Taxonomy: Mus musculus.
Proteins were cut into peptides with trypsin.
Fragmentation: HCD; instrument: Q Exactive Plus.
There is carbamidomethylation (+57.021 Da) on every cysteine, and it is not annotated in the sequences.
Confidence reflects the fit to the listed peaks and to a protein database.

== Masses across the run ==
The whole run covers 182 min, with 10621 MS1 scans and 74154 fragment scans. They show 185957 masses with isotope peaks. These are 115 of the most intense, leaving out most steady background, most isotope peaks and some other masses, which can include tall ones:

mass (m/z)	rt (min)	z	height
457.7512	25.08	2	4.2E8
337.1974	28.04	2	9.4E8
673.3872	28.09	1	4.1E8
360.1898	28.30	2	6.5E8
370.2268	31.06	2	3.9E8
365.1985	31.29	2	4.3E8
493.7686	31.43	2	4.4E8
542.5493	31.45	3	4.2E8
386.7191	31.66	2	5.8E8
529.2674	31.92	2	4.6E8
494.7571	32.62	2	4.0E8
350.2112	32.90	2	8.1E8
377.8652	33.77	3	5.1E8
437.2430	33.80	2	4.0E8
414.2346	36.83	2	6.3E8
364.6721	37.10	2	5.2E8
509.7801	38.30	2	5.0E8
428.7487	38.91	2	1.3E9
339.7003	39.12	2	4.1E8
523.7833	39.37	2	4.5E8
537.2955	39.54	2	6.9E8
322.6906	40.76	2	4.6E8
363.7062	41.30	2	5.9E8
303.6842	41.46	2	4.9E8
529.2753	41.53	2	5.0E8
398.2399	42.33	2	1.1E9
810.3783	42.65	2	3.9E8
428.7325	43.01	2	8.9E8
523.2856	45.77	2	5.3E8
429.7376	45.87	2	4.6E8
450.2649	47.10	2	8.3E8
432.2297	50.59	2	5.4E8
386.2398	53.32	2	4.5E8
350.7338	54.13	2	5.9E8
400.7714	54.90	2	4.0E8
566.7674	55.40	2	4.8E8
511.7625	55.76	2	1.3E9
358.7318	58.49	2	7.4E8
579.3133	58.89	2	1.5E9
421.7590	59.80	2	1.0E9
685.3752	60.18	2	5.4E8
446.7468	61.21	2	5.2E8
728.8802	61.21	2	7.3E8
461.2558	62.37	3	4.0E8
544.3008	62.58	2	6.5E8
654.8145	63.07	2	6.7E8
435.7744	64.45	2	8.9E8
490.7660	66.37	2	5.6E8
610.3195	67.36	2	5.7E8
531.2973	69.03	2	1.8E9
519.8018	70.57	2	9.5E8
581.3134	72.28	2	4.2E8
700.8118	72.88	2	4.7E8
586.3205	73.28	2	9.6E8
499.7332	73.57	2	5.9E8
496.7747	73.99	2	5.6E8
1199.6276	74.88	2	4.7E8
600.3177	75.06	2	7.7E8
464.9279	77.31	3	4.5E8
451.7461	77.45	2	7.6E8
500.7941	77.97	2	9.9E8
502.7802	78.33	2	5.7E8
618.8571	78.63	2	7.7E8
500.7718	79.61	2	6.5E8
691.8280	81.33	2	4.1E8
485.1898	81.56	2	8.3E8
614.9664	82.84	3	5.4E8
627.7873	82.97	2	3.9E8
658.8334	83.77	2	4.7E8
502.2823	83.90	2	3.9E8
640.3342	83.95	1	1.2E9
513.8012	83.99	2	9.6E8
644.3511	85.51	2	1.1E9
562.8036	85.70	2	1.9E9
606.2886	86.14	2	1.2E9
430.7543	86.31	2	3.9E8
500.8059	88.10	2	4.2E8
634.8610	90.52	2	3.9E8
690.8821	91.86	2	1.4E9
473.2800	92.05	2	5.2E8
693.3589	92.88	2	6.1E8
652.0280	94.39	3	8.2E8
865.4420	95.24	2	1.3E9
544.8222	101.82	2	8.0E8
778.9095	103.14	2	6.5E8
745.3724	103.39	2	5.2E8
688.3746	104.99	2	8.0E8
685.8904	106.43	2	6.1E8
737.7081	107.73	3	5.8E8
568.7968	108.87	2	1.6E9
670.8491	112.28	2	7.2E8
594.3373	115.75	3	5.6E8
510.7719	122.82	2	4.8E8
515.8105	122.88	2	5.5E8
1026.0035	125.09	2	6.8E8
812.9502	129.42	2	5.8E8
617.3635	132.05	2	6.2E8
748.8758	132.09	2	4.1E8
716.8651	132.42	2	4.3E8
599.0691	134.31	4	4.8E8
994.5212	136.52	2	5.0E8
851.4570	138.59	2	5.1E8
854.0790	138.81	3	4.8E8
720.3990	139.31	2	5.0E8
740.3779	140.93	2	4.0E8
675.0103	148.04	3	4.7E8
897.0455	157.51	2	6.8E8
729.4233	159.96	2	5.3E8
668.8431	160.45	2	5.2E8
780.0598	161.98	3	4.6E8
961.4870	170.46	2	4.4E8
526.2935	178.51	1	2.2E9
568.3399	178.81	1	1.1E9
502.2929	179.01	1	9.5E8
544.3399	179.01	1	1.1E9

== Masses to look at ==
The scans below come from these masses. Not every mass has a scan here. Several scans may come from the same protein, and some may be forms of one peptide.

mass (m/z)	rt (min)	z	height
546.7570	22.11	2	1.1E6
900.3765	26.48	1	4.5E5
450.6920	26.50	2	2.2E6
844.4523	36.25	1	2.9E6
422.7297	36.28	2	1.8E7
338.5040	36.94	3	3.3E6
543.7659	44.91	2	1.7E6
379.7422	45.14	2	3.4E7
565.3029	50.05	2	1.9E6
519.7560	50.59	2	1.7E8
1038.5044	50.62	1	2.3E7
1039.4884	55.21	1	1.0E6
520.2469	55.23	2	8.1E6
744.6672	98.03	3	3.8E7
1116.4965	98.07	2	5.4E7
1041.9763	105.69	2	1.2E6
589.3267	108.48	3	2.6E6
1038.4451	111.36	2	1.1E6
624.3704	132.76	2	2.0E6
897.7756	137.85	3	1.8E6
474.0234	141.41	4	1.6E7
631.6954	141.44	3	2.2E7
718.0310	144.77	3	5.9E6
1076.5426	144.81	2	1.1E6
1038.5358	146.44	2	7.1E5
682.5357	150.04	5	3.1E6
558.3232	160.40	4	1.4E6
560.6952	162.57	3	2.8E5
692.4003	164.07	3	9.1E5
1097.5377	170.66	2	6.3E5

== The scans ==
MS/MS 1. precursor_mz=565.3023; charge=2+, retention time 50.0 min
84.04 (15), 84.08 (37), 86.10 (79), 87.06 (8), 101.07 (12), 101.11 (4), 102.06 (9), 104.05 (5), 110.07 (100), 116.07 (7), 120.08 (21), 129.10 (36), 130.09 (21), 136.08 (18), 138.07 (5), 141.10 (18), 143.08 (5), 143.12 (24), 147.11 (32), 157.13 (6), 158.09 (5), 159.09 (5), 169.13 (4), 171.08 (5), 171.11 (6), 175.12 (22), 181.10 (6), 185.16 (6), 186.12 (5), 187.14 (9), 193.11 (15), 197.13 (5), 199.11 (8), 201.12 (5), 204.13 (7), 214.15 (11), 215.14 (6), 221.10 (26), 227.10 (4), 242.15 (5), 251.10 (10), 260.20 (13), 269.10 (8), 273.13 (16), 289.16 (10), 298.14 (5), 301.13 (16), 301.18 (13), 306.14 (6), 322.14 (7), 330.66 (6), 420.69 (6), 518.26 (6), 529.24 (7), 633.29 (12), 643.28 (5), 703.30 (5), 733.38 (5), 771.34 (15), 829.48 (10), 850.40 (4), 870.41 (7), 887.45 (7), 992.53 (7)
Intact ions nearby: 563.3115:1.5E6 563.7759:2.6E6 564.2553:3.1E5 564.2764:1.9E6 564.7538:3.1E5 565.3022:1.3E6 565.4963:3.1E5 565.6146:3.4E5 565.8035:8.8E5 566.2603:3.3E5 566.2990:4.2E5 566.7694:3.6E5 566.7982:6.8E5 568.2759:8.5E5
Fragment assignments: y(1) +K 147.11, y(2) +I 260.20, y(5)++ +NQV 301.18, y(7) +LD 829.48, y(8) +Y 992.53, b(2) +HY 301.13, b(4) +LD 529.24, b(5) +N 643.28, b(5)++ 322.14, b(6) +Q 771.34, b(7) +V 870.41, y(1)-H2O 129.10, y(1)-NH3 130.09, a(2) 273.13, imm Q-NH3 84.04, imm K-NH3 84.08, imm L/I 86.10, imm N 87.06, imm Q 101.07, imm K 101.11, imm H 110.07, imm Y 136.08
Shortlist: {"HYLDNQVIK": 0.99}

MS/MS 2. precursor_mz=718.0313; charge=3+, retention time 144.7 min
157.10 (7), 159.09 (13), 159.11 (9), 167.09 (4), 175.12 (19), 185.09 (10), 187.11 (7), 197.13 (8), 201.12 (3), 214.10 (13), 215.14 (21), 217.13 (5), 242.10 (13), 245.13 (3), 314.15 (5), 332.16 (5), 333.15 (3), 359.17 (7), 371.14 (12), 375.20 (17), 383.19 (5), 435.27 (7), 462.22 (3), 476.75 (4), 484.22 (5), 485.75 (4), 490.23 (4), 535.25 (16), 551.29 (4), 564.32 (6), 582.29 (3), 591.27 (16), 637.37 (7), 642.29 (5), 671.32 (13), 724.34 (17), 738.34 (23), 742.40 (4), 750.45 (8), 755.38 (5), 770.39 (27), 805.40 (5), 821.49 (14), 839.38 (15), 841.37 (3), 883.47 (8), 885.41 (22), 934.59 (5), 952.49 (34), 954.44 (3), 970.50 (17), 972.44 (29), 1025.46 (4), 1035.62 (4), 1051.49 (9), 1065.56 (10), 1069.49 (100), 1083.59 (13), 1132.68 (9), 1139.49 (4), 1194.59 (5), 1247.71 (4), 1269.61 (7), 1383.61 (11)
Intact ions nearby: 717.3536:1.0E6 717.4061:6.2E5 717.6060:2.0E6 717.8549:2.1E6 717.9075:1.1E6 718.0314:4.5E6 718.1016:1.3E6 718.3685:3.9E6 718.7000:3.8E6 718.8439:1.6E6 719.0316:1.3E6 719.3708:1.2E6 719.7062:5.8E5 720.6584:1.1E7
Fragment assignments: y(1) +R 175.12, y(3) +AE 375.20, y(4) +D 490.23, y(5) +T 591.27, y(6) +F 738.34, y(7) +F 885.41, y(8) +S 972.44, y(9) +P 1069.49, y(9)++ 535.25, y(11) +SI 1269.61, b(6) 671.32, b(7) +V 770.39, b(8) +I 883.47, b(9) +S 970.50, b(9)++ 485.75, b(10) +I 1083.59, y(9)-H2O 1051.49, b(9)-H2O 952.49, b(9)-H2O++ 476.75, int. PS-CO 157.10, int. PS 185.09, int. PV 197.13, int. IS 201.12, int. PSF-H2O 314.15, int. PSF 332.16, int. PVAD 383.19, int. PVADCV 642.29
Shortlist: {"KPVADCVISIPSFFTDAER": 0.99}

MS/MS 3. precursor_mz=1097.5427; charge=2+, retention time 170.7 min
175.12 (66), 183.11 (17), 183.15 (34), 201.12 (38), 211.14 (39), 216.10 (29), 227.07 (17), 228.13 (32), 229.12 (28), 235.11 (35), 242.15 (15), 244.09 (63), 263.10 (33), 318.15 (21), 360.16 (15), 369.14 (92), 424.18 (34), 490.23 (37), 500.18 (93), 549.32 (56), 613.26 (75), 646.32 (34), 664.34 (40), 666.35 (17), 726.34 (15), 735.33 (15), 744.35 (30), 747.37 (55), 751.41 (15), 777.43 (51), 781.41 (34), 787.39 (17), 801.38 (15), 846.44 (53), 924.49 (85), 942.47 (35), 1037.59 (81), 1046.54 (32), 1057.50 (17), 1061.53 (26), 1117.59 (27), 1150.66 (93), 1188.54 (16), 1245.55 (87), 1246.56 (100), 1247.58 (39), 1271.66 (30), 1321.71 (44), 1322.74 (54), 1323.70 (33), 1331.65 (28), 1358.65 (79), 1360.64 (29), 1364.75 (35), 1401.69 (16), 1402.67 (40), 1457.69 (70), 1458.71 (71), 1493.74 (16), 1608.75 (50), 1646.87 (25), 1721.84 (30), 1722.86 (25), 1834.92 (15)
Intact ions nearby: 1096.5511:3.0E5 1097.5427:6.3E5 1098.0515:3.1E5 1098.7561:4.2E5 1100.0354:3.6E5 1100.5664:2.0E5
Fragment assignments: y(1) +R 175.12, y(4) +EEG 490.23, y(6) +GV 646.32, y(7) +T 747.37, y(8) +V 846.44, y(10) +SI 1046.54, y(11) +A 1117.59, y(14) +DNF 1493.74, y(15) +D 1608.75, y(16) +L 1721.84, y(17) +L 1834.92, b(3) +DMI 360.16
Shortlist: {"DMILLDDNFASIVTGVEEGR": 0.98}

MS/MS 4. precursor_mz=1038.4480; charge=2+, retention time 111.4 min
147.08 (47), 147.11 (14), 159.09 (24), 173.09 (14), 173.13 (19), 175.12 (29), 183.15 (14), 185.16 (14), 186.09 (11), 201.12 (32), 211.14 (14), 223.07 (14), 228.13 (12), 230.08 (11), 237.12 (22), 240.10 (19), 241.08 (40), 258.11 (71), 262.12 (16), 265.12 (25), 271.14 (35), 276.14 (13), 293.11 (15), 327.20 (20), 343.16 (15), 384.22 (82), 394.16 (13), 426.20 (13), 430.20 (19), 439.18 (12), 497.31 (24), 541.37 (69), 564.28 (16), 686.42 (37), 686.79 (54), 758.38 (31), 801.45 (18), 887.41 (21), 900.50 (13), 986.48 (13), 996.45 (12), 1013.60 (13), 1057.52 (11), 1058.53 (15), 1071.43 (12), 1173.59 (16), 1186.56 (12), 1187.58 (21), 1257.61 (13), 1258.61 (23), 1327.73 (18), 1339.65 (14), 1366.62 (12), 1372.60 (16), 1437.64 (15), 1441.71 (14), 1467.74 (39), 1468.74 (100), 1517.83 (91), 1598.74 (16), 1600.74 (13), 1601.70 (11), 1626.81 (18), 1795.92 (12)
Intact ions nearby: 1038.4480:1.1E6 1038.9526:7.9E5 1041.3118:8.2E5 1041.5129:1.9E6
Fragment assignments: y(1) +Q 147.08, y(3) +YE 439.18, b(2) +TV 201.12, b(4) +ND 430.20, y(2)-H2O 258.11, a(2) 173.13, imm W 159.09
Shortlist: {"TVNDLEDSYGQQWTYEQ": 0.40}

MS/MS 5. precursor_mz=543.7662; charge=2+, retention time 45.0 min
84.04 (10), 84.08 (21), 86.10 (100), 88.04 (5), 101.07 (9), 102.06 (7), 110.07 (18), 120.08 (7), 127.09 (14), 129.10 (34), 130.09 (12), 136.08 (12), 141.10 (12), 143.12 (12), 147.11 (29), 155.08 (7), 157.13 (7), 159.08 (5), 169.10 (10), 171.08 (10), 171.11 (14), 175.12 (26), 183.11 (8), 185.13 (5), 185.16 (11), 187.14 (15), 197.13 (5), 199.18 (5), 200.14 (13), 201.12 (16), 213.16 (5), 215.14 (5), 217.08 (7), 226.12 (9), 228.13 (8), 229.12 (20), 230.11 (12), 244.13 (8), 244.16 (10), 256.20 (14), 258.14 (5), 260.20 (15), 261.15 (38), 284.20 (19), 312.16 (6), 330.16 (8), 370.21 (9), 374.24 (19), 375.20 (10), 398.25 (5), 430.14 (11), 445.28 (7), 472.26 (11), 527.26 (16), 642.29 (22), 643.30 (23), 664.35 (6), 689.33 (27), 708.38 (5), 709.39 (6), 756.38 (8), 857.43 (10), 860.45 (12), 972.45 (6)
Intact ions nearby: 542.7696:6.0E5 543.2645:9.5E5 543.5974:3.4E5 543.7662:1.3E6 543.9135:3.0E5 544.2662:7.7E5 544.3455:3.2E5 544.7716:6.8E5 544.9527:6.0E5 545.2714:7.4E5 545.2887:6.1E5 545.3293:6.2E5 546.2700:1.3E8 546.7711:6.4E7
Fragment assignments: y(1) +K 147.11, y(2) +I 260.20, y(6) 689.33, b(2) +GP 155.08, y(1)-H2O 129.10, y(1)-NH3 130.09, a(2) 127.09, int. SGV-H2O 226.12, int. SGV 244.13, int. PCGD 430.14, imm K-NH3 84.08, imm L/I 86.10, imm D 88.04
Shortlist: {"GPSGVPCGDIK": 0.90}

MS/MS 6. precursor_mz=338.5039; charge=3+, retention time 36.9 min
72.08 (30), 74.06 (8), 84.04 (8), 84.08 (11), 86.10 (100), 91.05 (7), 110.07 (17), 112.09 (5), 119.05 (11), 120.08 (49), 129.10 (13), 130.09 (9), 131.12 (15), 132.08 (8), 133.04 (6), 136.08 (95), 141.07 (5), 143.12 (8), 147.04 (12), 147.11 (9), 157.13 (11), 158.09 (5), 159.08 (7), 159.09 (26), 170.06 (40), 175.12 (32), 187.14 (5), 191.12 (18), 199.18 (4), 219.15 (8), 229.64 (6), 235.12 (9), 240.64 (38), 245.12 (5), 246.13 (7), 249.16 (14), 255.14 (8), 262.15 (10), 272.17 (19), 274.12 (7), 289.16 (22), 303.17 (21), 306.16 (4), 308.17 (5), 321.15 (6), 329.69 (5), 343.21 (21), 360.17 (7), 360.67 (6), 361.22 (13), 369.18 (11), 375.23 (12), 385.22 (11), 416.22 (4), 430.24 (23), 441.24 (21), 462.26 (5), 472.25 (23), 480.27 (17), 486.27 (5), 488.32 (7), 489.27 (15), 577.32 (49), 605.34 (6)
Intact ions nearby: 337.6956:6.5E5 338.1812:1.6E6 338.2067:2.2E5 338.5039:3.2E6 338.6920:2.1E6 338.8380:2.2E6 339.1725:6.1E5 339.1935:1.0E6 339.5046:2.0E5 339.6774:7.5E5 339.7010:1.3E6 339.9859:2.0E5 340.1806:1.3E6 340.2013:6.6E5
Fragment assignments: y(1) +R 175.12, y(2) +P 272.17, y(3) +A 343.21, y(4) +H 480.27, y(4)++ 240.64, y(5) +P 577.32, y(5)++ 289.16, y(6)++ +C 369.18, y(1)-NH3 158.09, y(2)-NH3 255.14, y(4)-H2O 462.26, y(6)-NH3++ 360.67, a(2) 249.16, int. PH 235.12, int. IC-CO 246.13, int. IC 274.12, int. PHA 306.16, imm L/I 86.10, imm H 110.07, imm R-NH3 112.09, imm C(cam) 133.04, imm Y 136.08
Shortlist: {"YICPHAPR": 0.99}

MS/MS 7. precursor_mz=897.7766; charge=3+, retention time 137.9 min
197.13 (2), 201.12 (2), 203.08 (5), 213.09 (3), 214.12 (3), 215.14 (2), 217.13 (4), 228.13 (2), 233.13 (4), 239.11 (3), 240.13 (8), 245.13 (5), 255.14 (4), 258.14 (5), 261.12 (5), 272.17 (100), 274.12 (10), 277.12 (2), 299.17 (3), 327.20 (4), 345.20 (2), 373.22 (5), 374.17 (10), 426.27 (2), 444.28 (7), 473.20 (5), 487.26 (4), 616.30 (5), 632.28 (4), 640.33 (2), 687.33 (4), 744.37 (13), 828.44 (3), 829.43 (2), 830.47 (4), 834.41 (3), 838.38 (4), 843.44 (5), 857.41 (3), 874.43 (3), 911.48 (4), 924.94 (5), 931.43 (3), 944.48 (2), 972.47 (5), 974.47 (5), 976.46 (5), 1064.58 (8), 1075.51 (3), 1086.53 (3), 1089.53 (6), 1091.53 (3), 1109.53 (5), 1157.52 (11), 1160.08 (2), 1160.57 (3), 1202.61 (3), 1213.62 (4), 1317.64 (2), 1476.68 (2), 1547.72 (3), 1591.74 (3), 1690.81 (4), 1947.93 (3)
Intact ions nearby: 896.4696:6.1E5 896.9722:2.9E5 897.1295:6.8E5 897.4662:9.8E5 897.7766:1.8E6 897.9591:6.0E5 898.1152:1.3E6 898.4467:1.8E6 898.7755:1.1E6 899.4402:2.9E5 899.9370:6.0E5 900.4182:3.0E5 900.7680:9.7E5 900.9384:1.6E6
Fragment assignments: y(2) +PR 272.17, y(6) 744.37, y(7) +V 843.44, y(8) +E 972.47, y(9) +H 1109.53, y(14)++ 874.43, b(2) +KE 258.14, b(8) 944.48, b(9) +F 1091.53, b(15)++ 924.94, b(16) +V 1947.93, b(16)++ 974.47, y(2)-NH3 255.14, y(18)-H2O++ 1086.53, b(2)-H2O 240.13, a(3) 327.20, int. VP 197.13, int. PD 213.09, int. PF-CO 217.13, int. NL 228.13, int. PY-CO 233.13, int. PF 245.13, int. PY 261.12, int. FE 277.12, int. EPF 374.17, int. PYPD 473.20, int. PFEL 487.26, int. PFELE 616.30, int. PFELEA 687.33
Shortlist: {"KEPFELEAFYTNLHEVPYPDPR": 0.90}

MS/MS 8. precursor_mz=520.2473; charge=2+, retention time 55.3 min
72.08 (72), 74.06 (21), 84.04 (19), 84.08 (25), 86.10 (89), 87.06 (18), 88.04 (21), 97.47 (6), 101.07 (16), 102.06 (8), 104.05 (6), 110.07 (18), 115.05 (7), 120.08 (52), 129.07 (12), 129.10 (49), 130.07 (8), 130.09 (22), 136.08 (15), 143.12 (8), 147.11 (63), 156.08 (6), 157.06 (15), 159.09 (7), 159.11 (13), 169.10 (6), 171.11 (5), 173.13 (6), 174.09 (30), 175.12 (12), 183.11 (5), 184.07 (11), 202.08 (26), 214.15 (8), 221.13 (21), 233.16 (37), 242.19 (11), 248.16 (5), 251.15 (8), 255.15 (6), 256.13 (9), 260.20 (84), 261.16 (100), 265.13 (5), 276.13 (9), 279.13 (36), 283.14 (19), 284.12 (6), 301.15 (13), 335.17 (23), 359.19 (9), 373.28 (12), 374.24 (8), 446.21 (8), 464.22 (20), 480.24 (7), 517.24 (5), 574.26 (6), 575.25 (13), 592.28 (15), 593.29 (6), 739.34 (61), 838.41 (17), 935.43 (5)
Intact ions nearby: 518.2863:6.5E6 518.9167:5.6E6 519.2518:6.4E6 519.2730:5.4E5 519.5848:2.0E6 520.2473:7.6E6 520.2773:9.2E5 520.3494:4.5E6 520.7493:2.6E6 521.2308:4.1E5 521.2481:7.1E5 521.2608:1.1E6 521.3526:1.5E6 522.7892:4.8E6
Fragment assignments: y(1) +K 147.11, y(3) +GM 335.17, y(4) +Q(+0.98) 464.22, y(5) +Q 592.28, y(6) +F 739.34, y(7) +V 838.41, b(2) +NS 202.08, b(3) +V 301.15, y(1)-H2O 129.10, y(1)-NH3 130.09, y(5)-NH3 575.25, b(2)-H2O 184.07, b(3)-H2O 283.14, a(1) 87.06, a(2) 174.09, imm V 72.08, imm Q-NH3 84.04, imm K-NH3 84.08, imm Q 101.07, imm M 104.05, imm F 120.08
Shortlist: {"NSVFQQ(+0.98)GMK": 0.99}

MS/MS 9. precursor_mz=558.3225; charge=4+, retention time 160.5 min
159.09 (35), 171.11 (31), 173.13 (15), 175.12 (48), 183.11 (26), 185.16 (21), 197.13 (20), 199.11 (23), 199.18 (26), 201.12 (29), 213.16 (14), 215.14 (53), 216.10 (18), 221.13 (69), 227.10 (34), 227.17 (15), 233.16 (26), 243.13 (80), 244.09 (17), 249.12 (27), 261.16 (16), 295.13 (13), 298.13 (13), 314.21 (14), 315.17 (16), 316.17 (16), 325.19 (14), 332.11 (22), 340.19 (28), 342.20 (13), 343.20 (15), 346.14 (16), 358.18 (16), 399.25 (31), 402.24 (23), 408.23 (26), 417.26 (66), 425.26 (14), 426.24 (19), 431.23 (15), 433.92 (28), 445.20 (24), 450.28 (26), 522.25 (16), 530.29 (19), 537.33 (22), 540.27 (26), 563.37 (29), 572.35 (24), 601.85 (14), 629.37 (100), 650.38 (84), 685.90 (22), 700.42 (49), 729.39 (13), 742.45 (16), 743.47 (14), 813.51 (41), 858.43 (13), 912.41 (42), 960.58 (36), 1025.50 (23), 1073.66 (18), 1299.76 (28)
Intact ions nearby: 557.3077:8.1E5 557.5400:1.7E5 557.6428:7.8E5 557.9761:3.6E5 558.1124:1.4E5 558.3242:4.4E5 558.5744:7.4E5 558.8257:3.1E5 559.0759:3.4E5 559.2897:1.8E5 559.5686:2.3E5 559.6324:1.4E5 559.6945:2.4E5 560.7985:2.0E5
Fragment assignments: y(1) +R 175.12, y(3) +FK 450.28, y(4) +I 563.37, y(5) +H 700.42, y(6) +I 813.51, y(7) +F 960.58, y(8) +L 1073.66, y(8)++ 537.33, y(9)++ +E 601.85, y(10) +P 1299.76, y(10)++ 650.38, y(10)+++ 433.92, y(11)++ +A 685.90, b(2) +AV 171.11, y(5)-NH3++ 342.20, b(8)-H2O 729.39, int. PEL 340.19
Shortlist: {"AVLFGTSALAPELFIHIFKR": 0.99}
Probably mixed in: LLDSELADALGGLLNR/3 at m/z 557.31, with b(2) 227.17, y(3) 402.24, y(5) 572.35, y(6) 629.37, y(7) 742.45

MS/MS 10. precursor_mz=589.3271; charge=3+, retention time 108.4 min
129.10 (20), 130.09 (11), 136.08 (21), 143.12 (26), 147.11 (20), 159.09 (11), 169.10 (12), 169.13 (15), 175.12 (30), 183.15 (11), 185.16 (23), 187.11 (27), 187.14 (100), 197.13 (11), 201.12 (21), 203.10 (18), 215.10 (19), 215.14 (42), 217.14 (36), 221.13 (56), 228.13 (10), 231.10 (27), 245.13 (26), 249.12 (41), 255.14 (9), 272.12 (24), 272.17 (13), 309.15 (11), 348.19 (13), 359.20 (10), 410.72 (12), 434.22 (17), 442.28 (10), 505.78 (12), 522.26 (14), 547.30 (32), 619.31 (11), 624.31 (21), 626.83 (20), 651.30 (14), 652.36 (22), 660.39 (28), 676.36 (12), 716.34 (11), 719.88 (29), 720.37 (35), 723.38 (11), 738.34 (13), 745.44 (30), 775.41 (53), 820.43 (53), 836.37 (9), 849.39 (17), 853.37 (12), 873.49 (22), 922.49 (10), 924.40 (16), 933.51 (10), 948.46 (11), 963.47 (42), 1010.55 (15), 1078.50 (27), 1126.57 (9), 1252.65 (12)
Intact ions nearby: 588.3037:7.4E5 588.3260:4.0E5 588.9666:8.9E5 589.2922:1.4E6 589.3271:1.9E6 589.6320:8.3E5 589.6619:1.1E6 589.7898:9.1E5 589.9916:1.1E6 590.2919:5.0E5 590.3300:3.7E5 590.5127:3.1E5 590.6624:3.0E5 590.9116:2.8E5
Fragment assignments: y(1) +R 175.12, y(2) +P 272.17, y(4) +GL 442.28, y(7) +GVF 745.44, y(8) +Q 873.49, y(9) +H 1010.55, y(9)++ 505.78, y(12) +GGQ 1252.65, y(12)++ 626.83, y(13)++ +V 676.36, y(14)++ +S 719.88, b(2) +TL 215.14, y(2)-NH3 255.14, b(2)-H2O 197.13, a(2) 187.14
Shortlist: {"TLISVGGQHQGVFGLPR": 0.99}

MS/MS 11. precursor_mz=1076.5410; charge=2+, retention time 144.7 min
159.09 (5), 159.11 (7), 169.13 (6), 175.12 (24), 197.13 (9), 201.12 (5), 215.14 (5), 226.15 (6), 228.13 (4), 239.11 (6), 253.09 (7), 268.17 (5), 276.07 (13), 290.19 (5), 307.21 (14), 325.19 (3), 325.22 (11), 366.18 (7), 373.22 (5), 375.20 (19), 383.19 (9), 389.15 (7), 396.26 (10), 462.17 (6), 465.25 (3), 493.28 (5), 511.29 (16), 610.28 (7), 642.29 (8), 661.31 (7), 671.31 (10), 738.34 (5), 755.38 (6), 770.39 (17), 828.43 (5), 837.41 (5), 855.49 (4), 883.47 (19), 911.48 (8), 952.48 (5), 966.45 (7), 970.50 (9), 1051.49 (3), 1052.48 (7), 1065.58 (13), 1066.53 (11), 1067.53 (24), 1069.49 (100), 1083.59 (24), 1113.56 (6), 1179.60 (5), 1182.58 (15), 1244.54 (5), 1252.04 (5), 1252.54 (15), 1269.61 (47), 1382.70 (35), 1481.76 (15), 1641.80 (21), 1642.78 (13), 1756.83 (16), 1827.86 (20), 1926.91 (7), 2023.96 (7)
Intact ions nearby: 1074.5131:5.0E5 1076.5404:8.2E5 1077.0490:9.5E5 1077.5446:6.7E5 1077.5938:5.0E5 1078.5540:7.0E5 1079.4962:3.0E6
The same neutral mass as scan 2, at another charge and at about the same time. Recurring here: that scan's b(8), b(9), b(10), y(1), y(3), y(6), y(9) and y(11).
Fragment assignments: y(1) +R 175.12, y(3) +AE 375.20, y(6) +FTD 738.34, y(9) +PSF 1069.49, y(10) +I 1182.58, y(11) +S 1269.61, y(12) +I 1382.70, y(13) +V 1481.76, y(14) +C 1641.80, y(15) +D 1756.83, y(16) +A 1827.86, y(18) +PV 2023.96, b(2) +KP 226.15, b(3) +V 325.22, b(4) +A 396.26, b(5) +D 511.29, b(6) +C 671.31, b(7) +V 770.39, b(8) +I 883.47, b(9) +S 970.50, b(10) +I 1083.59, y(9)-H2O 1051.49, b(3)-H2O 307.21, b(5)-H2O 493.28, b(10)-H2O 1065.58, precursor-H2O++ 1067.53, int. PV-CO 169.13, int. PV 197.13, int. IS 201.12, int. PVA 268.17, int. DC 276.07, int. PVAD 383.19
Shortlist: {"KPVADCVISIPSFFTDAER": 0.99}

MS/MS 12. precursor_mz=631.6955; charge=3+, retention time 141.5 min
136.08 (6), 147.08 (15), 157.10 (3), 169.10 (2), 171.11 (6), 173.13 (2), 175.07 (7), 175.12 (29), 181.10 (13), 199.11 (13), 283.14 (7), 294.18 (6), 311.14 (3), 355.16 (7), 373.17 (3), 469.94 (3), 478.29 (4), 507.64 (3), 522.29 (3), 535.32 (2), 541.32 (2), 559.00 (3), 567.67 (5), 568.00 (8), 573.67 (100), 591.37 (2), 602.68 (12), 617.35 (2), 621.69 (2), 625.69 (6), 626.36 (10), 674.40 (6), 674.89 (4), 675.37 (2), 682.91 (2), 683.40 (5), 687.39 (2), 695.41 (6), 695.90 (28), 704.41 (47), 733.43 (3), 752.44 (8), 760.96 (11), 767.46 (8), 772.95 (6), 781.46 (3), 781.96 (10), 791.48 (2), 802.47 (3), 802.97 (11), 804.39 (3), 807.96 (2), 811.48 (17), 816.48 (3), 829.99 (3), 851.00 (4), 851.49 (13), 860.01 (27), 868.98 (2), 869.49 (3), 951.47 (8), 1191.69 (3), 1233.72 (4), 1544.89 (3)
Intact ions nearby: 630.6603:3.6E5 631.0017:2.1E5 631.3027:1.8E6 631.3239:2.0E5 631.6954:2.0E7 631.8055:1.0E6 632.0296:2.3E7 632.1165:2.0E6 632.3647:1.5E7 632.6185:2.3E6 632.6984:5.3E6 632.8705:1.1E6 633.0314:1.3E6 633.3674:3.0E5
Fragment assignments: y(1) +R 175.12, y(3) +FR 478.29, y(4) +L 591.37, y(6) +SL 791.48, y(11)++ 704.41, y(12)++ +I 760.96, y(13)++ +T 811.48, y(13)+++ 541.32, y(14)++ +P 860.01, y(14)+++ 573.67, y(15)+++ +S 602.68, b(2) +SS 175.07, b(4) +PT 373.17, y(11)-H2O++ 695.41, y(11)-NH3++ 695.90, y(12)-NH3++ 752.44, y(13)-H2O++ 802.47, y(13)-NH3++ 802.97, y(14)-H2O++ 851.00, y(14)-NH3++ 851.49, b(4)-H2O 355.16, a(2) 147.08, precursor-H2O+++ 625.69, int. PT-CO 171.11, int. PT-H2O 181.10, int. PT 199.11, imm Y 136.08
Shortlist: {"SSPTIPSRLYSLLFRR": 0.99}

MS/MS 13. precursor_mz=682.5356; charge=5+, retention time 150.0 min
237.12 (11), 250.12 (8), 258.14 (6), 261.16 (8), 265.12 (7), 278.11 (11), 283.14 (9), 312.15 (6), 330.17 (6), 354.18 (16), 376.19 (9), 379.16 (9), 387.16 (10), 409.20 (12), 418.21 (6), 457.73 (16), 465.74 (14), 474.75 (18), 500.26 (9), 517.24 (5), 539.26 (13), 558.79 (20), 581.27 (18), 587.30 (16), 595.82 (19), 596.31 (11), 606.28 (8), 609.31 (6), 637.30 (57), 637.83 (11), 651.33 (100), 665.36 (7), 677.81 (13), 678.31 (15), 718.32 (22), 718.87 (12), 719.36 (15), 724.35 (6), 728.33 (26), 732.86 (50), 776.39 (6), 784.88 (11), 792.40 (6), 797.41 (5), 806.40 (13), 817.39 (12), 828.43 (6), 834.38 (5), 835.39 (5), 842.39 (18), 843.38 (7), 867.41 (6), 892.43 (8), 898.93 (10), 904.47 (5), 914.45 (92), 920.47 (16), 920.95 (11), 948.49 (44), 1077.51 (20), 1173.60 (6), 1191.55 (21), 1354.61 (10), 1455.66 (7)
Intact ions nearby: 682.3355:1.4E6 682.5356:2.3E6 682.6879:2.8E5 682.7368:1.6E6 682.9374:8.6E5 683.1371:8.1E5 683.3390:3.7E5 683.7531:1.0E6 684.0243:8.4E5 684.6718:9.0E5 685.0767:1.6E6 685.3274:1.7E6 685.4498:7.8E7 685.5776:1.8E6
Fragment assignments: y(5) 581.27, y(6) +H 718.32, y(7) +V 817.39, y(7)++ 409.20, y(8) +P 914.45, y(8)++ 457.73, y(9) +Y 1077.51, y(9)++ 539.26, y(10) +N 1191.55, y(11) +Y 1354.61, y(11)++ 677.81, y(12) +T 1455.66, y(12)++ 728.33, y(13)++ +I 784.88, y(14)++ +N(+0.98) 842.39, y(15)++ +L 898.93, b(3) +RDD 387.16, b(5) +LH 637.30, b(7)++ +PT 418.21, b(8) +L 948.49, b(8)++ 474.75, b(10)++ +PA 558.79, b(11) +G 1173.60, b(11)++ 587.30, b(12)++ +Q 651.33, b(13)++ +Y 732.86, b(14)++ +F 806.40, b(8)-H2O++ 465.74, b(13)-NH3++ 724.35, a(5) 609.31, int. TY-CO 237.12, int. YN-CO 250.12, int. FL 261.16, int. TY 265.12, int. YN 278.11, int. N(+0.98)IT-H2O 312.15, int. N(+0.98)IT 330.17, int. PAGQ 354.18, int. FLN(+0.98) 376.19, int. TYN 379.16, int. PAGQY 517.24, y(11)++ isotope 678.31
Shortlist: {"RDDLHPTLPAGQYFLN(+0.98)ITYNYPVHSFDGR isolated at M+1": 0.90}

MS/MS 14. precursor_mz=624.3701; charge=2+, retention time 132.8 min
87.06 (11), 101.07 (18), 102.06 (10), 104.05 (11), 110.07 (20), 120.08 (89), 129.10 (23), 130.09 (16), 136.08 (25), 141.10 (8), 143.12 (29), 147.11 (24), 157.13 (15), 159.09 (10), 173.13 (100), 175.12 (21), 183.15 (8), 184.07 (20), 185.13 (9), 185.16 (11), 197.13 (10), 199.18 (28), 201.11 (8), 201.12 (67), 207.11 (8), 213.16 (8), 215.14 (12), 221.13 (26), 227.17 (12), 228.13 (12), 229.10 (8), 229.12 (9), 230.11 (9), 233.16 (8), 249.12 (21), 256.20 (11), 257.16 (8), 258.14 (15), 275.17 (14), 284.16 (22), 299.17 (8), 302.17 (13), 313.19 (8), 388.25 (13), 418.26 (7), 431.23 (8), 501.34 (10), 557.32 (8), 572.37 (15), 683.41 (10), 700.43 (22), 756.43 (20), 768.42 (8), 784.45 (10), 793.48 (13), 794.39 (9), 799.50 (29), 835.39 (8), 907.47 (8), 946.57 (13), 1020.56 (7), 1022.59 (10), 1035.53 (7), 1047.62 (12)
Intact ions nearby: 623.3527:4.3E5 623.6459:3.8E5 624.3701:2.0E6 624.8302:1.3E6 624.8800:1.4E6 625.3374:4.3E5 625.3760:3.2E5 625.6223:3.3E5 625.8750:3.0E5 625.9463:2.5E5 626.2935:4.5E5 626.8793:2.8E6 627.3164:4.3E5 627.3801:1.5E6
Fragment assignments: y(1) +K 147.11, y(2) +Q 275.17, y(3) +I 388.25, y(4) +L 501.34, y(5) +A 572.37, y(6) +Q 700.43, y(7) +V 799.50, y(8) +F 946.57, y(9) +T 1047.62, b(2) +SL 201.12, b(3) +T 302.17, y(1)-H2O 129.10, y(1)-NH3 130.09, y(2)-H2O 257.16, y(2)-NH3 258.14, y(6)-NH3 683.41, b(3)-H2O 284.16, b(4)-H2O 431.23, a(2) 173.13, int. AL-CO 157.13, int. AL 185.13, int. LT-H2O 197.13, int. LI-CO 199.18, int. LT 215.14, int. TF-CO 221.13, int. LI 227.17, int. VQ 228.13, int. TF 249.12, int. VQA 299.17, int. QAL 313.19, imm Q 101.07, imm F 120.08
Shortlist: {"SLTFVQALIQK": 0.99}

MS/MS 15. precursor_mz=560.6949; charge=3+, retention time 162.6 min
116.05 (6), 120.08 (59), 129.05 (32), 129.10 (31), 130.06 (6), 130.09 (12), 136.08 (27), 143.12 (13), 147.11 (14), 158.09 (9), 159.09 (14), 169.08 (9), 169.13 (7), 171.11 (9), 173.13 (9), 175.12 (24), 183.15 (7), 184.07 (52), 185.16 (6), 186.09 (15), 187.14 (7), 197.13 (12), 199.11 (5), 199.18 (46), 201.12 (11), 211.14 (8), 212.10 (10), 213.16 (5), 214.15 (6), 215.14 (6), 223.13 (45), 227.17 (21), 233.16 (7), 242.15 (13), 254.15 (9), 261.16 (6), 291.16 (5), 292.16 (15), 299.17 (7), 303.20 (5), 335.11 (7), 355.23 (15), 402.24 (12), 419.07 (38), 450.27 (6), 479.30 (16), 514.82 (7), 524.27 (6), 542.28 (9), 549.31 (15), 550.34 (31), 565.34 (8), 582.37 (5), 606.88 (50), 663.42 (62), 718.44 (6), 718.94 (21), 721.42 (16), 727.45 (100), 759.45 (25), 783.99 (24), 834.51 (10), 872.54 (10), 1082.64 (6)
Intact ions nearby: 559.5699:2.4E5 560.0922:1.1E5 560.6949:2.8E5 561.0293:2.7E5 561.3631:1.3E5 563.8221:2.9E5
Fragment assignments: y(1) +R 175.12, y(4) +GLG 402.24, y(5) +F 549.31, y(7) +PL 759.45, y(8) +L 872.54, y(9)++ +R 514.82, y(10)++ +A 550.34, y(11)++ +L 606.88, y(12)++ +L 663.42, y(13)++ +Q 727.45, y(14)++ +L 783.99, b(2) +LL 227.17, b(3) +Q 355.23, y(1)-NH3 158.09, y(10)-NH3 1082.64, y(13)-NH3++ 718.94, a(2) 199.18, int. GL-CO 143.12, int. GL 171.11, int. LP-CO 183.15, int. LP 211.14, int. LQ-CO 214.15, int. LF-CO 233.16, int. LQ 242.15, int. LF 261.16, imm F 120.08
Shortlist: {"LLQLLARLPLFGLGR": 0.99}
Probably mixed in: ANIIFNTALGTIFGVK/3 at m/z 560.32, with y(1) 147.11, b(2) 186.09, b(3) 299.17, y(3) 303.20, y(4) 450.27, y(7) 721.42, y(8) 834.51

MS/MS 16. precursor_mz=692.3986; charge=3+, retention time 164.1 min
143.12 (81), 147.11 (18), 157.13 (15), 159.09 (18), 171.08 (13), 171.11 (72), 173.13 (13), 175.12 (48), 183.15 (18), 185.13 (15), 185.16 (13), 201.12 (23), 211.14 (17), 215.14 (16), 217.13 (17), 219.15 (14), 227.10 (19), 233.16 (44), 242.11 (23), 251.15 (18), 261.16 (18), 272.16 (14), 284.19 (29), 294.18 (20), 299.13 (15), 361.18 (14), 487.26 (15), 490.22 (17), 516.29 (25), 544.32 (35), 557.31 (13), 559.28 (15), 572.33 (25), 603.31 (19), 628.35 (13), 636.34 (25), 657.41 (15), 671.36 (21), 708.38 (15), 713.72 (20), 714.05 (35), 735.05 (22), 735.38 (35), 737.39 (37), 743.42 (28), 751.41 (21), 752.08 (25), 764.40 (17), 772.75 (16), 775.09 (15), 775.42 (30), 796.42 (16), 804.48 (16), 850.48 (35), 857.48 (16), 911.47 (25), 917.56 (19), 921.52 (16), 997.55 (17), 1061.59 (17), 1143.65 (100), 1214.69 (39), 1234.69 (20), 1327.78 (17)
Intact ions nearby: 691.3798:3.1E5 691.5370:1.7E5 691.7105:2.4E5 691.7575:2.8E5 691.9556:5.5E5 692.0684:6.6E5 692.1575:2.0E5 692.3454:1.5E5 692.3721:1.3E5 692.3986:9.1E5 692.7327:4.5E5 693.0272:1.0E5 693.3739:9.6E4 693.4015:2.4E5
Fragment assignments: y(1) +K 147.11, y(2) +F 294.18, y(4) +HI 544.32, y(5) +I 657.41, y(6) +F 804.48, y(7) +L 917.56, y(9) +PE 1143.65, y(9)++ 572.33, y(10) +A 1214.69, y(11) +L 1327.78, y(13)++ +SA 743.42, b(2) +AV 171.11, b(3) +L 284.19, a(2) 143.12, int. PELF 487.26, int. PELFIH 737.39
Shortlist: {"AVLFGTSALAPELFIHIFK isolated at M+1": 0.99}

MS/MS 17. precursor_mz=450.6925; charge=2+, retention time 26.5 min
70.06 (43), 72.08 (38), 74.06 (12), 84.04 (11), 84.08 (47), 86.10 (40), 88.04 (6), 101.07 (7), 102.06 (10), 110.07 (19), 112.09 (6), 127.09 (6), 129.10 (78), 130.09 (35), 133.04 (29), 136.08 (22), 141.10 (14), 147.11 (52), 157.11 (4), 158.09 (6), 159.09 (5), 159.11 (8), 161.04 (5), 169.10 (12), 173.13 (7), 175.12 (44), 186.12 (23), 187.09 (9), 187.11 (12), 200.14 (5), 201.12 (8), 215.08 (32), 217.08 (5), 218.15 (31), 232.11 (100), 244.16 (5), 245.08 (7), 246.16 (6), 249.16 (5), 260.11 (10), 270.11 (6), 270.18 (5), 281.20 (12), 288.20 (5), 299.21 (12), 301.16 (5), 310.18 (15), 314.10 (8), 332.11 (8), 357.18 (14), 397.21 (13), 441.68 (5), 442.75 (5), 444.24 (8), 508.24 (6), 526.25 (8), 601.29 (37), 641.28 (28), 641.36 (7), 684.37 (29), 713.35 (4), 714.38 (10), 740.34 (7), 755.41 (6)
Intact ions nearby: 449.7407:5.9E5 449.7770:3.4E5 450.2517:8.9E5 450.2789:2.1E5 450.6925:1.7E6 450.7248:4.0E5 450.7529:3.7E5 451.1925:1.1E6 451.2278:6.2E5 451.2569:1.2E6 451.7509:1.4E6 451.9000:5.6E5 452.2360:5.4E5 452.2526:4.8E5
Fragment assignments: y(1) +K 147.11, y(2) +Y 310.18, y(3) +S 397.21, y(4) +E 526.25, y(5) +N(+0.98) 641.28, y(6) +V 740.34, b(2) +CV 260.11, y(1)-H2O 129.10, y(1)-NH3 130.09, y(4)-H2O 508.24, a(1) 133.04, a(2) 232.11, precursor-H2O++ 441.68, int. N(+0.98)ES-H2O 314.10, int. N(+0.98)ES 332.11, imm V 72.08, imm E-H2O 84.04, imm K-NH3 84.08, imm E 102.06, imm Y 136.08
Shortlist: {"CVN(+0.98)ESYK": 0.99}

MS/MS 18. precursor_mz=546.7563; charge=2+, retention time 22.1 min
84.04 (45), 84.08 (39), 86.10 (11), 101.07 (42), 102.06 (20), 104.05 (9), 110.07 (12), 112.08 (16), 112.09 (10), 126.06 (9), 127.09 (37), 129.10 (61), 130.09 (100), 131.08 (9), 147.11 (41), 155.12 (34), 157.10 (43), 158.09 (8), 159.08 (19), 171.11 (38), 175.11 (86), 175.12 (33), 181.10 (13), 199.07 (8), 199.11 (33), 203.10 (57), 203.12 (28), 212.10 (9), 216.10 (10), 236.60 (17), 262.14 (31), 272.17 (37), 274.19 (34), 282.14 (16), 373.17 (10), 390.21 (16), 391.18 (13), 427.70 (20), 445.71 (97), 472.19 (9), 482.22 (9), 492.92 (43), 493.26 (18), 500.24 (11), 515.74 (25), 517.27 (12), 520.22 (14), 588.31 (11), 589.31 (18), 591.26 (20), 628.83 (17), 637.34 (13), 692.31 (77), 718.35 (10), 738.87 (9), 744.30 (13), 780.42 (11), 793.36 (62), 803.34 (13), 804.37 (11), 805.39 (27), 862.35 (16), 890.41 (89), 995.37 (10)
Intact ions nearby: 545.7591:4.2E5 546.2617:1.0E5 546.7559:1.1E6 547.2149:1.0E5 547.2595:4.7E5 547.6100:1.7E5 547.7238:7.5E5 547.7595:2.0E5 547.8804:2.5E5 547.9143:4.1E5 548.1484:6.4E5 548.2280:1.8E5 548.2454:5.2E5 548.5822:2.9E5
Fragment assignments: y(1) +K 147.11, y(2) +D 262.14, y(3) +E 391.18, y(4) +E 520.22, y(5) +A 591.26, y(6) +T 692.31, y(7) +T 793.36, y(8) +P 890.41, y(8)++ 445.71, b(2) +TT 203.10, y(1)-H2O 129.10, y(1)-NH3 130.09, y(3)-H2O 373.17, b(3)-H2O 282.14, a(2) 175.11, int. TP-CO 171.11, int. TP-H2O 181.10, int. TP 199.11, int. PTTAE 500.24, imm E-H2O 84.04, imm K-NH3 84.08, imm E 102.06
Shortlist: {"TTPTTAEEDK": 0.99}

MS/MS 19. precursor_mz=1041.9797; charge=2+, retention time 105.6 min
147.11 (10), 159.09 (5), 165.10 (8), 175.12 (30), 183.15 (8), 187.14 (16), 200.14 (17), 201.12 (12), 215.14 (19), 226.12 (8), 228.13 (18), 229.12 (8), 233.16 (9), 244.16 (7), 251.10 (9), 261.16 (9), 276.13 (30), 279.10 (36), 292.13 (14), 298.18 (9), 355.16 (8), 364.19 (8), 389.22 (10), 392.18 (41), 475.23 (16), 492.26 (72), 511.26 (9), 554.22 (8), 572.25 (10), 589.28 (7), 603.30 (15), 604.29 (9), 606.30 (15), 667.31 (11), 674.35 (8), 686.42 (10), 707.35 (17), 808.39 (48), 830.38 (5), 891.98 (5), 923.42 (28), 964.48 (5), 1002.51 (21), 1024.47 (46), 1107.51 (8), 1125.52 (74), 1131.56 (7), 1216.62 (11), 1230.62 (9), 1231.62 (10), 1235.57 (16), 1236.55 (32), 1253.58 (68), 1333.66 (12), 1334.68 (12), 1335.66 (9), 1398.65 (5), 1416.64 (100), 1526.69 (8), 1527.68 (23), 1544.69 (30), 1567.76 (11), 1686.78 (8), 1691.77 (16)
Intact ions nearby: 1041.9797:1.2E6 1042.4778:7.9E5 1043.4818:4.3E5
Fragment assignments: y(1) +R 175.12, y(4) +PGY 492.26, y(5) +N 606.30, y(6) +T 707.35, y(7) +T 808.39, y(8) +N(+0.98) 923.42, y(9) +T 1024.47, y(10) +T 1125.52, y(11) +Q 1253.58, y(12) +Y 1416.64, y(13) +Q 1544.69, y(14) +F 1691.77, b(2) +YD 279.10, b(3) +I 392.18, b(5) +FQ 667.31, b(6) +Y 830.38, y(4)-NH3 475.23, y(10)-H2O 1107.51, y(11)-H2O 1235.57, y(11)-NH3 1236.55, y(13)-H2O 1526.69, y(13)-NH3 1527.68, a(2) 251.10, a(3) 364.19, int. DI-CO 201.12, int. DI 229.12, int. IF-CO 233.16, int. IF 261.16, int. FQ 276.13, int. QY 292.13, int. IFQ 389.22
Shortlist: {"YDIFQYQTTN(+0.98)TTNPGYR": 0.99}

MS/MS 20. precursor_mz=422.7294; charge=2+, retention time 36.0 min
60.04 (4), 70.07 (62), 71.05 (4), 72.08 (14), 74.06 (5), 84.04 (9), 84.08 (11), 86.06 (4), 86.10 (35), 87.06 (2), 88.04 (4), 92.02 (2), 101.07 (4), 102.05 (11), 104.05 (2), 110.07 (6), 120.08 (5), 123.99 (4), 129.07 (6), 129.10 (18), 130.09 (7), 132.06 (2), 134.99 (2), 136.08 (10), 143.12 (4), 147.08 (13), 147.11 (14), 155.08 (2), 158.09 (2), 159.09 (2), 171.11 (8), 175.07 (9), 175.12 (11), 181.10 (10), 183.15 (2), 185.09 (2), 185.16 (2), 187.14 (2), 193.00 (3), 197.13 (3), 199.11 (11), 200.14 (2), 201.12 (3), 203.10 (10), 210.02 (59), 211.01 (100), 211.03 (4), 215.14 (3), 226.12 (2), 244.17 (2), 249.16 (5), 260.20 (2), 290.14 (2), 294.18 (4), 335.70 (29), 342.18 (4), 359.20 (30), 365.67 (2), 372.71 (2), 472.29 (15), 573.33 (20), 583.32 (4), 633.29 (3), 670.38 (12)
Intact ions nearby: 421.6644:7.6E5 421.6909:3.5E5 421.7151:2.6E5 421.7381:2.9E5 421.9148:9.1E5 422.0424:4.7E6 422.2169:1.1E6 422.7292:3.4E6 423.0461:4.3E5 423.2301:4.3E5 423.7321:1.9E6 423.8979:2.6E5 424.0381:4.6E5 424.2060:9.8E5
Relative to scan 12, this peptide measures about 1048.62 Da lighter. The peaks in common include scan 12's b(2) and y(1). Moved by the same mass, divided by the ion's charge: scan 12's y(14)++ to 335.70 (y(6)++ here).
Fragment assignments: y(1) +R 175.12, y(3) +PS 359.20, y(4) +I 472.29, y(5) +T 573.33, y(6) +P 670.38, y(6)++ 335.70, b(2) +SS 175.07, y(1)-NH3 158.09, y(3)-NH3 342.18, a(1) 60.04, a(2) 147.08, imm P 70.07, imm T 74.06, imm L/I 86.10
Shortlist: {"SSPTIPSR": 0.99}

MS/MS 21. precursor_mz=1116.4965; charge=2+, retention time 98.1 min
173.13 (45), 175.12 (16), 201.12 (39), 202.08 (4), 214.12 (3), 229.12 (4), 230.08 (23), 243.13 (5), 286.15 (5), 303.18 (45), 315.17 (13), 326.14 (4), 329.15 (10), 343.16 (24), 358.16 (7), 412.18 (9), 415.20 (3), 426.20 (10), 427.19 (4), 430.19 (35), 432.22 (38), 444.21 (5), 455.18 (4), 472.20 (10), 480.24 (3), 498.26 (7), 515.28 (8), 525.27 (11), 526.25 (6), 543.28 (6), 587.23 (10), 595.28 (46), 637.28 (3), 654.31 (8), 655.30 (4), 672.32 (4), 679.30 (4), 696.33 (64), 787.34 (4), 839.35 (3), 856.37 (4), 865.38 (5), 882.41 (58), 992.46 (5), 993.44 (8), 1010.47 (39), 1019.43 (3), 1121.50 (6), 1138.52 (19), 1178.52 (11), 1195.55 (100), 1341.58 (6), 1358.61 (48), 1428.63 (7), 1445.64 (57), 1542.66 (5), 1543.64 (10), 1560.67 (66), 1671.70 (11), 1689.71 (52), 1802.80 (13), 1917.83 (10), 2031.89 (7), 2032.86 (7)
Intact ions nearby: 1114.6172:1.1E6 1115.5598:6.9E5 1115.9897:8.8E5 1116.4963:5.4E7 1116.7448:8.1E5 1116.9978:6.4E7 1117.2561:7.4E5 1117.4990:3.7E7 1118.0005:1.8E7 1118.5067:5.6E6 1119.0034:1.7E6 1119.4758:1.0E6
Fragment assignments: y(1) +R 175.12, y(2) +Q 303.18, y(3) +E 432.22, y(4) +Y 595.28, y(5) +T 696.33, y(6) +W 882.41, y(7) +Q 1010.47, y(8) +Q 1138.52, y(9) +G 1195.55, y(10) +Y 1358.61, y(11) +S 1445.64, y(12) +D 1560.67, y(13) +E 1689.71, y(14) +L 1802.80, y(15) +D 1917.83, b(2) +TV 201.12, b(3) +N 315.17, b(4) +D 430.19, b(5) +L 543.28, b(6) +E 672.32, b(7) +D 787.34, y(2)-NH3 286.15, y(3)-NH3 415.20, y(5)-NH3 679.30, y(6)-NH3 865.38, y(7)-H2O 992.46, y(7)-NH3 993.44, y(8)-NH3 1121.50, y(9)-NH3 1178.52, y(10)-NH3 1341.58, y(12)-H2O 1542.66, y(12)-NH3 1543.64, y(13)-H2O 1671.70, b(4)-H2O 412.18, b(5)-H2O 525.27, b(5)-NH3 526.25, b(6)-H2O 654.31, b(8)-H2O 856.37, b(9)-H2O 1019.43, a(2) 173.13, a(5) 515.28, int. ND-CO 202.08, int. VN 214.12, int. DL 229.12, int. ND 230.08, int. LE 243.13, int. VND 329.15, int. NDL 343.16, int. DLE 358.16, int. NDLE 472.20
Shortlist: {"TVNDLEDSYGQQWTYEQR": 0.99}

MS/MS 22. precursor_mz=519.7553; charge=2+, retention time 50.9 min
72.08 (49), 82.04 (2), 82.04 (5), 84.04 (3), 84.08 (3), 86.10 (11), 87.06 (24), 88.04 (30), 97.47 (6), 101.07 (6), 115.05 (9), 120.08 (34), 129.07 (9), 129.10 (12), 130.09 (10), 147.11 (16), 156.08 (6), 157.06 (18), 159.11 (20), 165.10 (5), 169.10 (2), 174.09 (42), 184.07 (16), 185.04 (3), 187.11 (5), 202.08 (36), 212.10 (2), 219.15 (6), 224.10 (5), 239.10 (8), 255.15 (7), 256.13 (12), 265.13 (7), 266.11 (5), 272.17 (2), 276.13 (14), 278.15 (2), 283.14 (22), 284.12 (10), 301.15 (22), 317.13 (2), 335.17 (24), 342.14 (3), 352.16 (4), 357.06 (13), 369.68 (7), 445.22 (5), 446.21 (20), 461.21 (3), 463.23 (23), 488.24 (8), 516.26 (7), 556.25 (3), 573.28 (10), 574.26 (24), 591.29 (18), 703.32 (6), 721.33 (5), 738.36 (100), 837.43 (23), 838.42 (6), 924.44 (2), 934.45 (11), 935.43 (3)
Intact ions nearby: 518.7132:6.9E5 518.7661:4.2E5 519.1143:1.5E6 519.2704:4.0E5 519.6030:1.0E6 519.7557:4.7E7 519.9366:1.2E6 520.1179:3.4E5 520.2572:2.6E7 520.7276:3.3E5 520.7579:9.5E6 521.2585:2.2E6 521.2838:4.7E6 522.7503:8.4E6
Against scan 8, this peptide measures about 0.98 Da lighter. Recurring here: that scan's b(2), b(3), y(1) and y(3). Shifted by that mass: that scan's y(4) to 463.23, y(5) to 591.29, y(6) to 738.36, y(7) to 837.43.
Fragment assignments: y(1) +K 147.11, y(2) +M 278.15, y(3) +G 335.17, y(4) +Q 463.23, y(5) +Q 591.29, y(6) +F 738.36, y(6)++ 369.68, y(7) +V 837.43, b(2) +NS 202.08, b(3) +V 301.15, y(1)-H2O 129.10, y(1)-NH3 130.09, y(4)-H2O 445.22, y(4)-NH3 446.21, y(5)-NH3 574.26, y(6)-NH3 721.33, b(2)-H2O 184.07, b(3)-H2O 283.14, b(3)-NH3 284.12, a(1) 87.06, a(2) 174.09, int. SV-CO 159.11, int. SV-H2O 169.10, int. SV 187.11, int. FQ 276.13, int. QGM 317.13, int. FQQG 461.21, imm V 72.08, imm Q-NH3 84.04, imm K-NH3 84.08, imm Q 101.07, imm F 120.08
Shortlist: {"NSVFQQGMK": 0.99}

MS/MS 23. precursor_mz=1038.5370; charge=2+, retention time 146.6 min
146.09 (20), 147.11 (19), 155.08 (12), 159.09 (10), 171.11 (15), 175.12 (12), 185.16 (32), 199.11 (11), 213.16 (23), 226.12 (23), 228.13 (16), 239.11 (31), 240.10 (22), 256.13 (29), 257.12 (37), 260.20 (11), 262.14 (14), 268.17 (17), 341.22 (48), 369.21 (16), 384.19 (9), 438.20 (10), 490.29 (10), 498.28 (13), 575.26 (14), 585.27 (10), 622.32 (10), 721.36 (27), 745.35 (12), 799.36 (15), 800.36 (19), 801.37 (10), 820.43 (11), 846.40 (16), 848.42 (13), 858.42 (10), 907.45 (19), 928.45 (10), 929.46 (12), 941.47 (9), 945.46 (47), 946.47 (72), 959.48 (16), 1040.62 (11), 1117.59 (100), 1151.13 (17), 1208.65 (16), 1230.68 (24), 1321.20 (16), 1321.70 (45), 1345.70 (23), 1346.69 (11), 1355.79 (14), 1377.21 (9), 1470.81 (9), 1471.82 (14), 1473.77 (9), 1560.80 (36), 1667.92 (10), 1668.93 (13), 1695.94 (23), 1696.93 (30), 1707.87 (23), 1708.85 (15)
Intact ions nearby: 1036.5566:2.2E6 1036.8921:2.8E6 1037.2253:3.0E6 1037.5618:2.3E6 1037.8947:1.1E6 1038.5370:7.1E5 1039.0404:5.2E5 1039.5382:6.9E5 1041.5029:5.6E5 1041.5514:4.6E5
Fragment assignments: y(1) +K 147.11, y(2) +L 260.20, y(4) +TE 490.29, y(6) +CA 721.36, y(7) +V 820.43, y(8) +S 907.45, y(10) +PL 1117.59, y(11) +L 1230.68, y(12) +D 1345.70, y(13) +Q 1473.77, y(14) +S 1560.80, y(15) +F 1707.87, b(2) +TP 199.11, b(3) +G 256.13, b(4) +L 369.21, b(8) 846.40, b(9) +L 959.48, b(5)-H2O 498.28, b(9)-H2O 941.47, a(2) 171.11, a(3) 228.13, a(4) 341.22, int. PGL 268.17
Shortlist: {"TPGLFSQDLPLSVCATELK": 0.99}

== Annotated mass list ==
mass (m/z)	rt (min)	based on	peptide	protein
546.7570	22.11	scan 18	TTPTTAEEDK	Nudt17
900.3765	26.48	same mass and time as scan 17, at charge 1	CVN(+0.98)ESYK	Ppt1
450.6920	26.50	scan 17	CVN(+0.98)ESYK	Ppt1
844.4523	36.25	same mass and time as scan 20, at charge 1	SSPTIPSR	Uqcr10
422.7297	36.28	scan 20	SSPTIPSR	Uqcr10
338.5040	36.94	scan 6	YICPHAPR	Lypla2
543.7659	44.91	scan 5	GPSGVPCGDIK	Grm7
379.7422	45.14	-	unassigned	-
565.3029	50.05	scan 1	HYLDNQVIK	Sfxn4
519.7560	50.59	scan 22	NSVFQQGMK	Atp1a3 (or a close relative)
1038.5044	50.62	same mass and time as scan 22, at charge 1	NSVFQQGMK	Atp1a3 (or a close relative)
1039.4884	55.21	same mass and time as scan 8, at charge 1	NSVFQQ(+0.98)GMK	Atp1a3 (or a close relative)
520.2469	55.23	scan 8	NSVFQQ(+0.98)GMK	Atp1a3 (or a close relative)
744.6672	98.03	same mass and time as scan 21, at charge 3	TVNDLEDSYGQQWTYEQR	Atp1a3
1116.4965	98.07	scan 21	TVNDLEDSYGQQWTYEQR	Atp1a3
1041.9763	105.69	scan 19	YDIFQYQTTN(+0.98)TTNPGYR	Grm7
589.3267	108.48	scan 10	TLISVGGQHQGVFGLPR	Ppt1
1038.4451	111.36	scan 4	TVNDLEDSYGQQWTYEQ (only a guess)	Atp1a3, if the peptide is right
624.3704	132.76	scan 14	SLTFVQALIQK	Grm7
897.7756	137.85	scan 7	KEPFELEAFYTNLHEVPYPDPR	Hspa4l
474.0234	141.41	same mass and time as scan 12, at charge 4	SSPTIPSRLYSLLFRR	Uqcr10
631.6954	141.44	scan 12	SSPTIPSRLYSLLFRR	Uqcr10
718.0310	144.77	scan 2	KPVADCVISIPSFFTDAER	Hspa4l
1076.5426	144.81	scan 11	KPVADCVISIPSFFTDAER	Hspa4l
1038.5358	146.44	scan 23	TPGLFSQDLPLSVCATELK	Nudt17
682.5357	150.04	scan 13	RDDLHPTLPAGQYFLN(+0.98)ITYNYPVHSFDGR isolated at M+1	Tmem30a
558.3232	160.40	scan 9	AVLFGTSALAPELFIHIFKR	Sfxn4
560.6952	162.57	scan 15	LLQLLARLPLFGLGR	Mrps34
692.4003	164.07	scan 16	AVLFGTSALAPELFIHIFK isolated at M+1	Sfxn4
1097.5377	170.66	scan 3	DMILLDDNFASIVTGVEEGR	Atp1a3 (or a close relative)

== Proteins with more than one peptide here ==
- Scans 1, 9 and 16: 3 peptides of Sideroflexin-4 (Sfxn4, Q925N1). These scans cover residues 54-62 and 230-249 of its 313 residues.
- Scans 2, 7 and 11: 2 peptides of Heat shock 70 kDa protein 4L (Hspa4l, P48722). These scans cover residues 135-153 and 437-458 of its 838 residues.
- Scans 3, 8, 21 and 22: 3 peptides of Sodium/potassium-transporting ATPase subunit alpha-3 (Atp1a3, Q6PIC6). These scans cover residues 737-756, 884-901 and 932-940 of its 1013 residues. 2 of the peptides could also come from a close relative. Scan 4 may belong here too.
- Scans 5, 14 and 19: 3 peptides of Metabotropic glutamate receptor 7 (Grm7, Q68ED2). These scans cover residues 61-71, 119-129 and 477-493 of its 915 residues.
- Scans 10 and 17: 2 peptides of Palmitoyl-protein thioesterase 1 (Ppt1, O88531). These scans cover residues 135-151 and 210-216 of its 306 residues.
- Scans 12 and 20: 2 peptides of Cytochrome b-c1 complex subunit 9 (Uqcr10, Q8R1I1). These scans cover residues 2-17 of its 64 residues.
- Scans 18 and 23: 2 peptides of m7GpppN-mRNA hydrolase NUDT17 (Nudt17, Q9CWD3). These scans cover residues 231-249 and 267-276 of its 296 residues.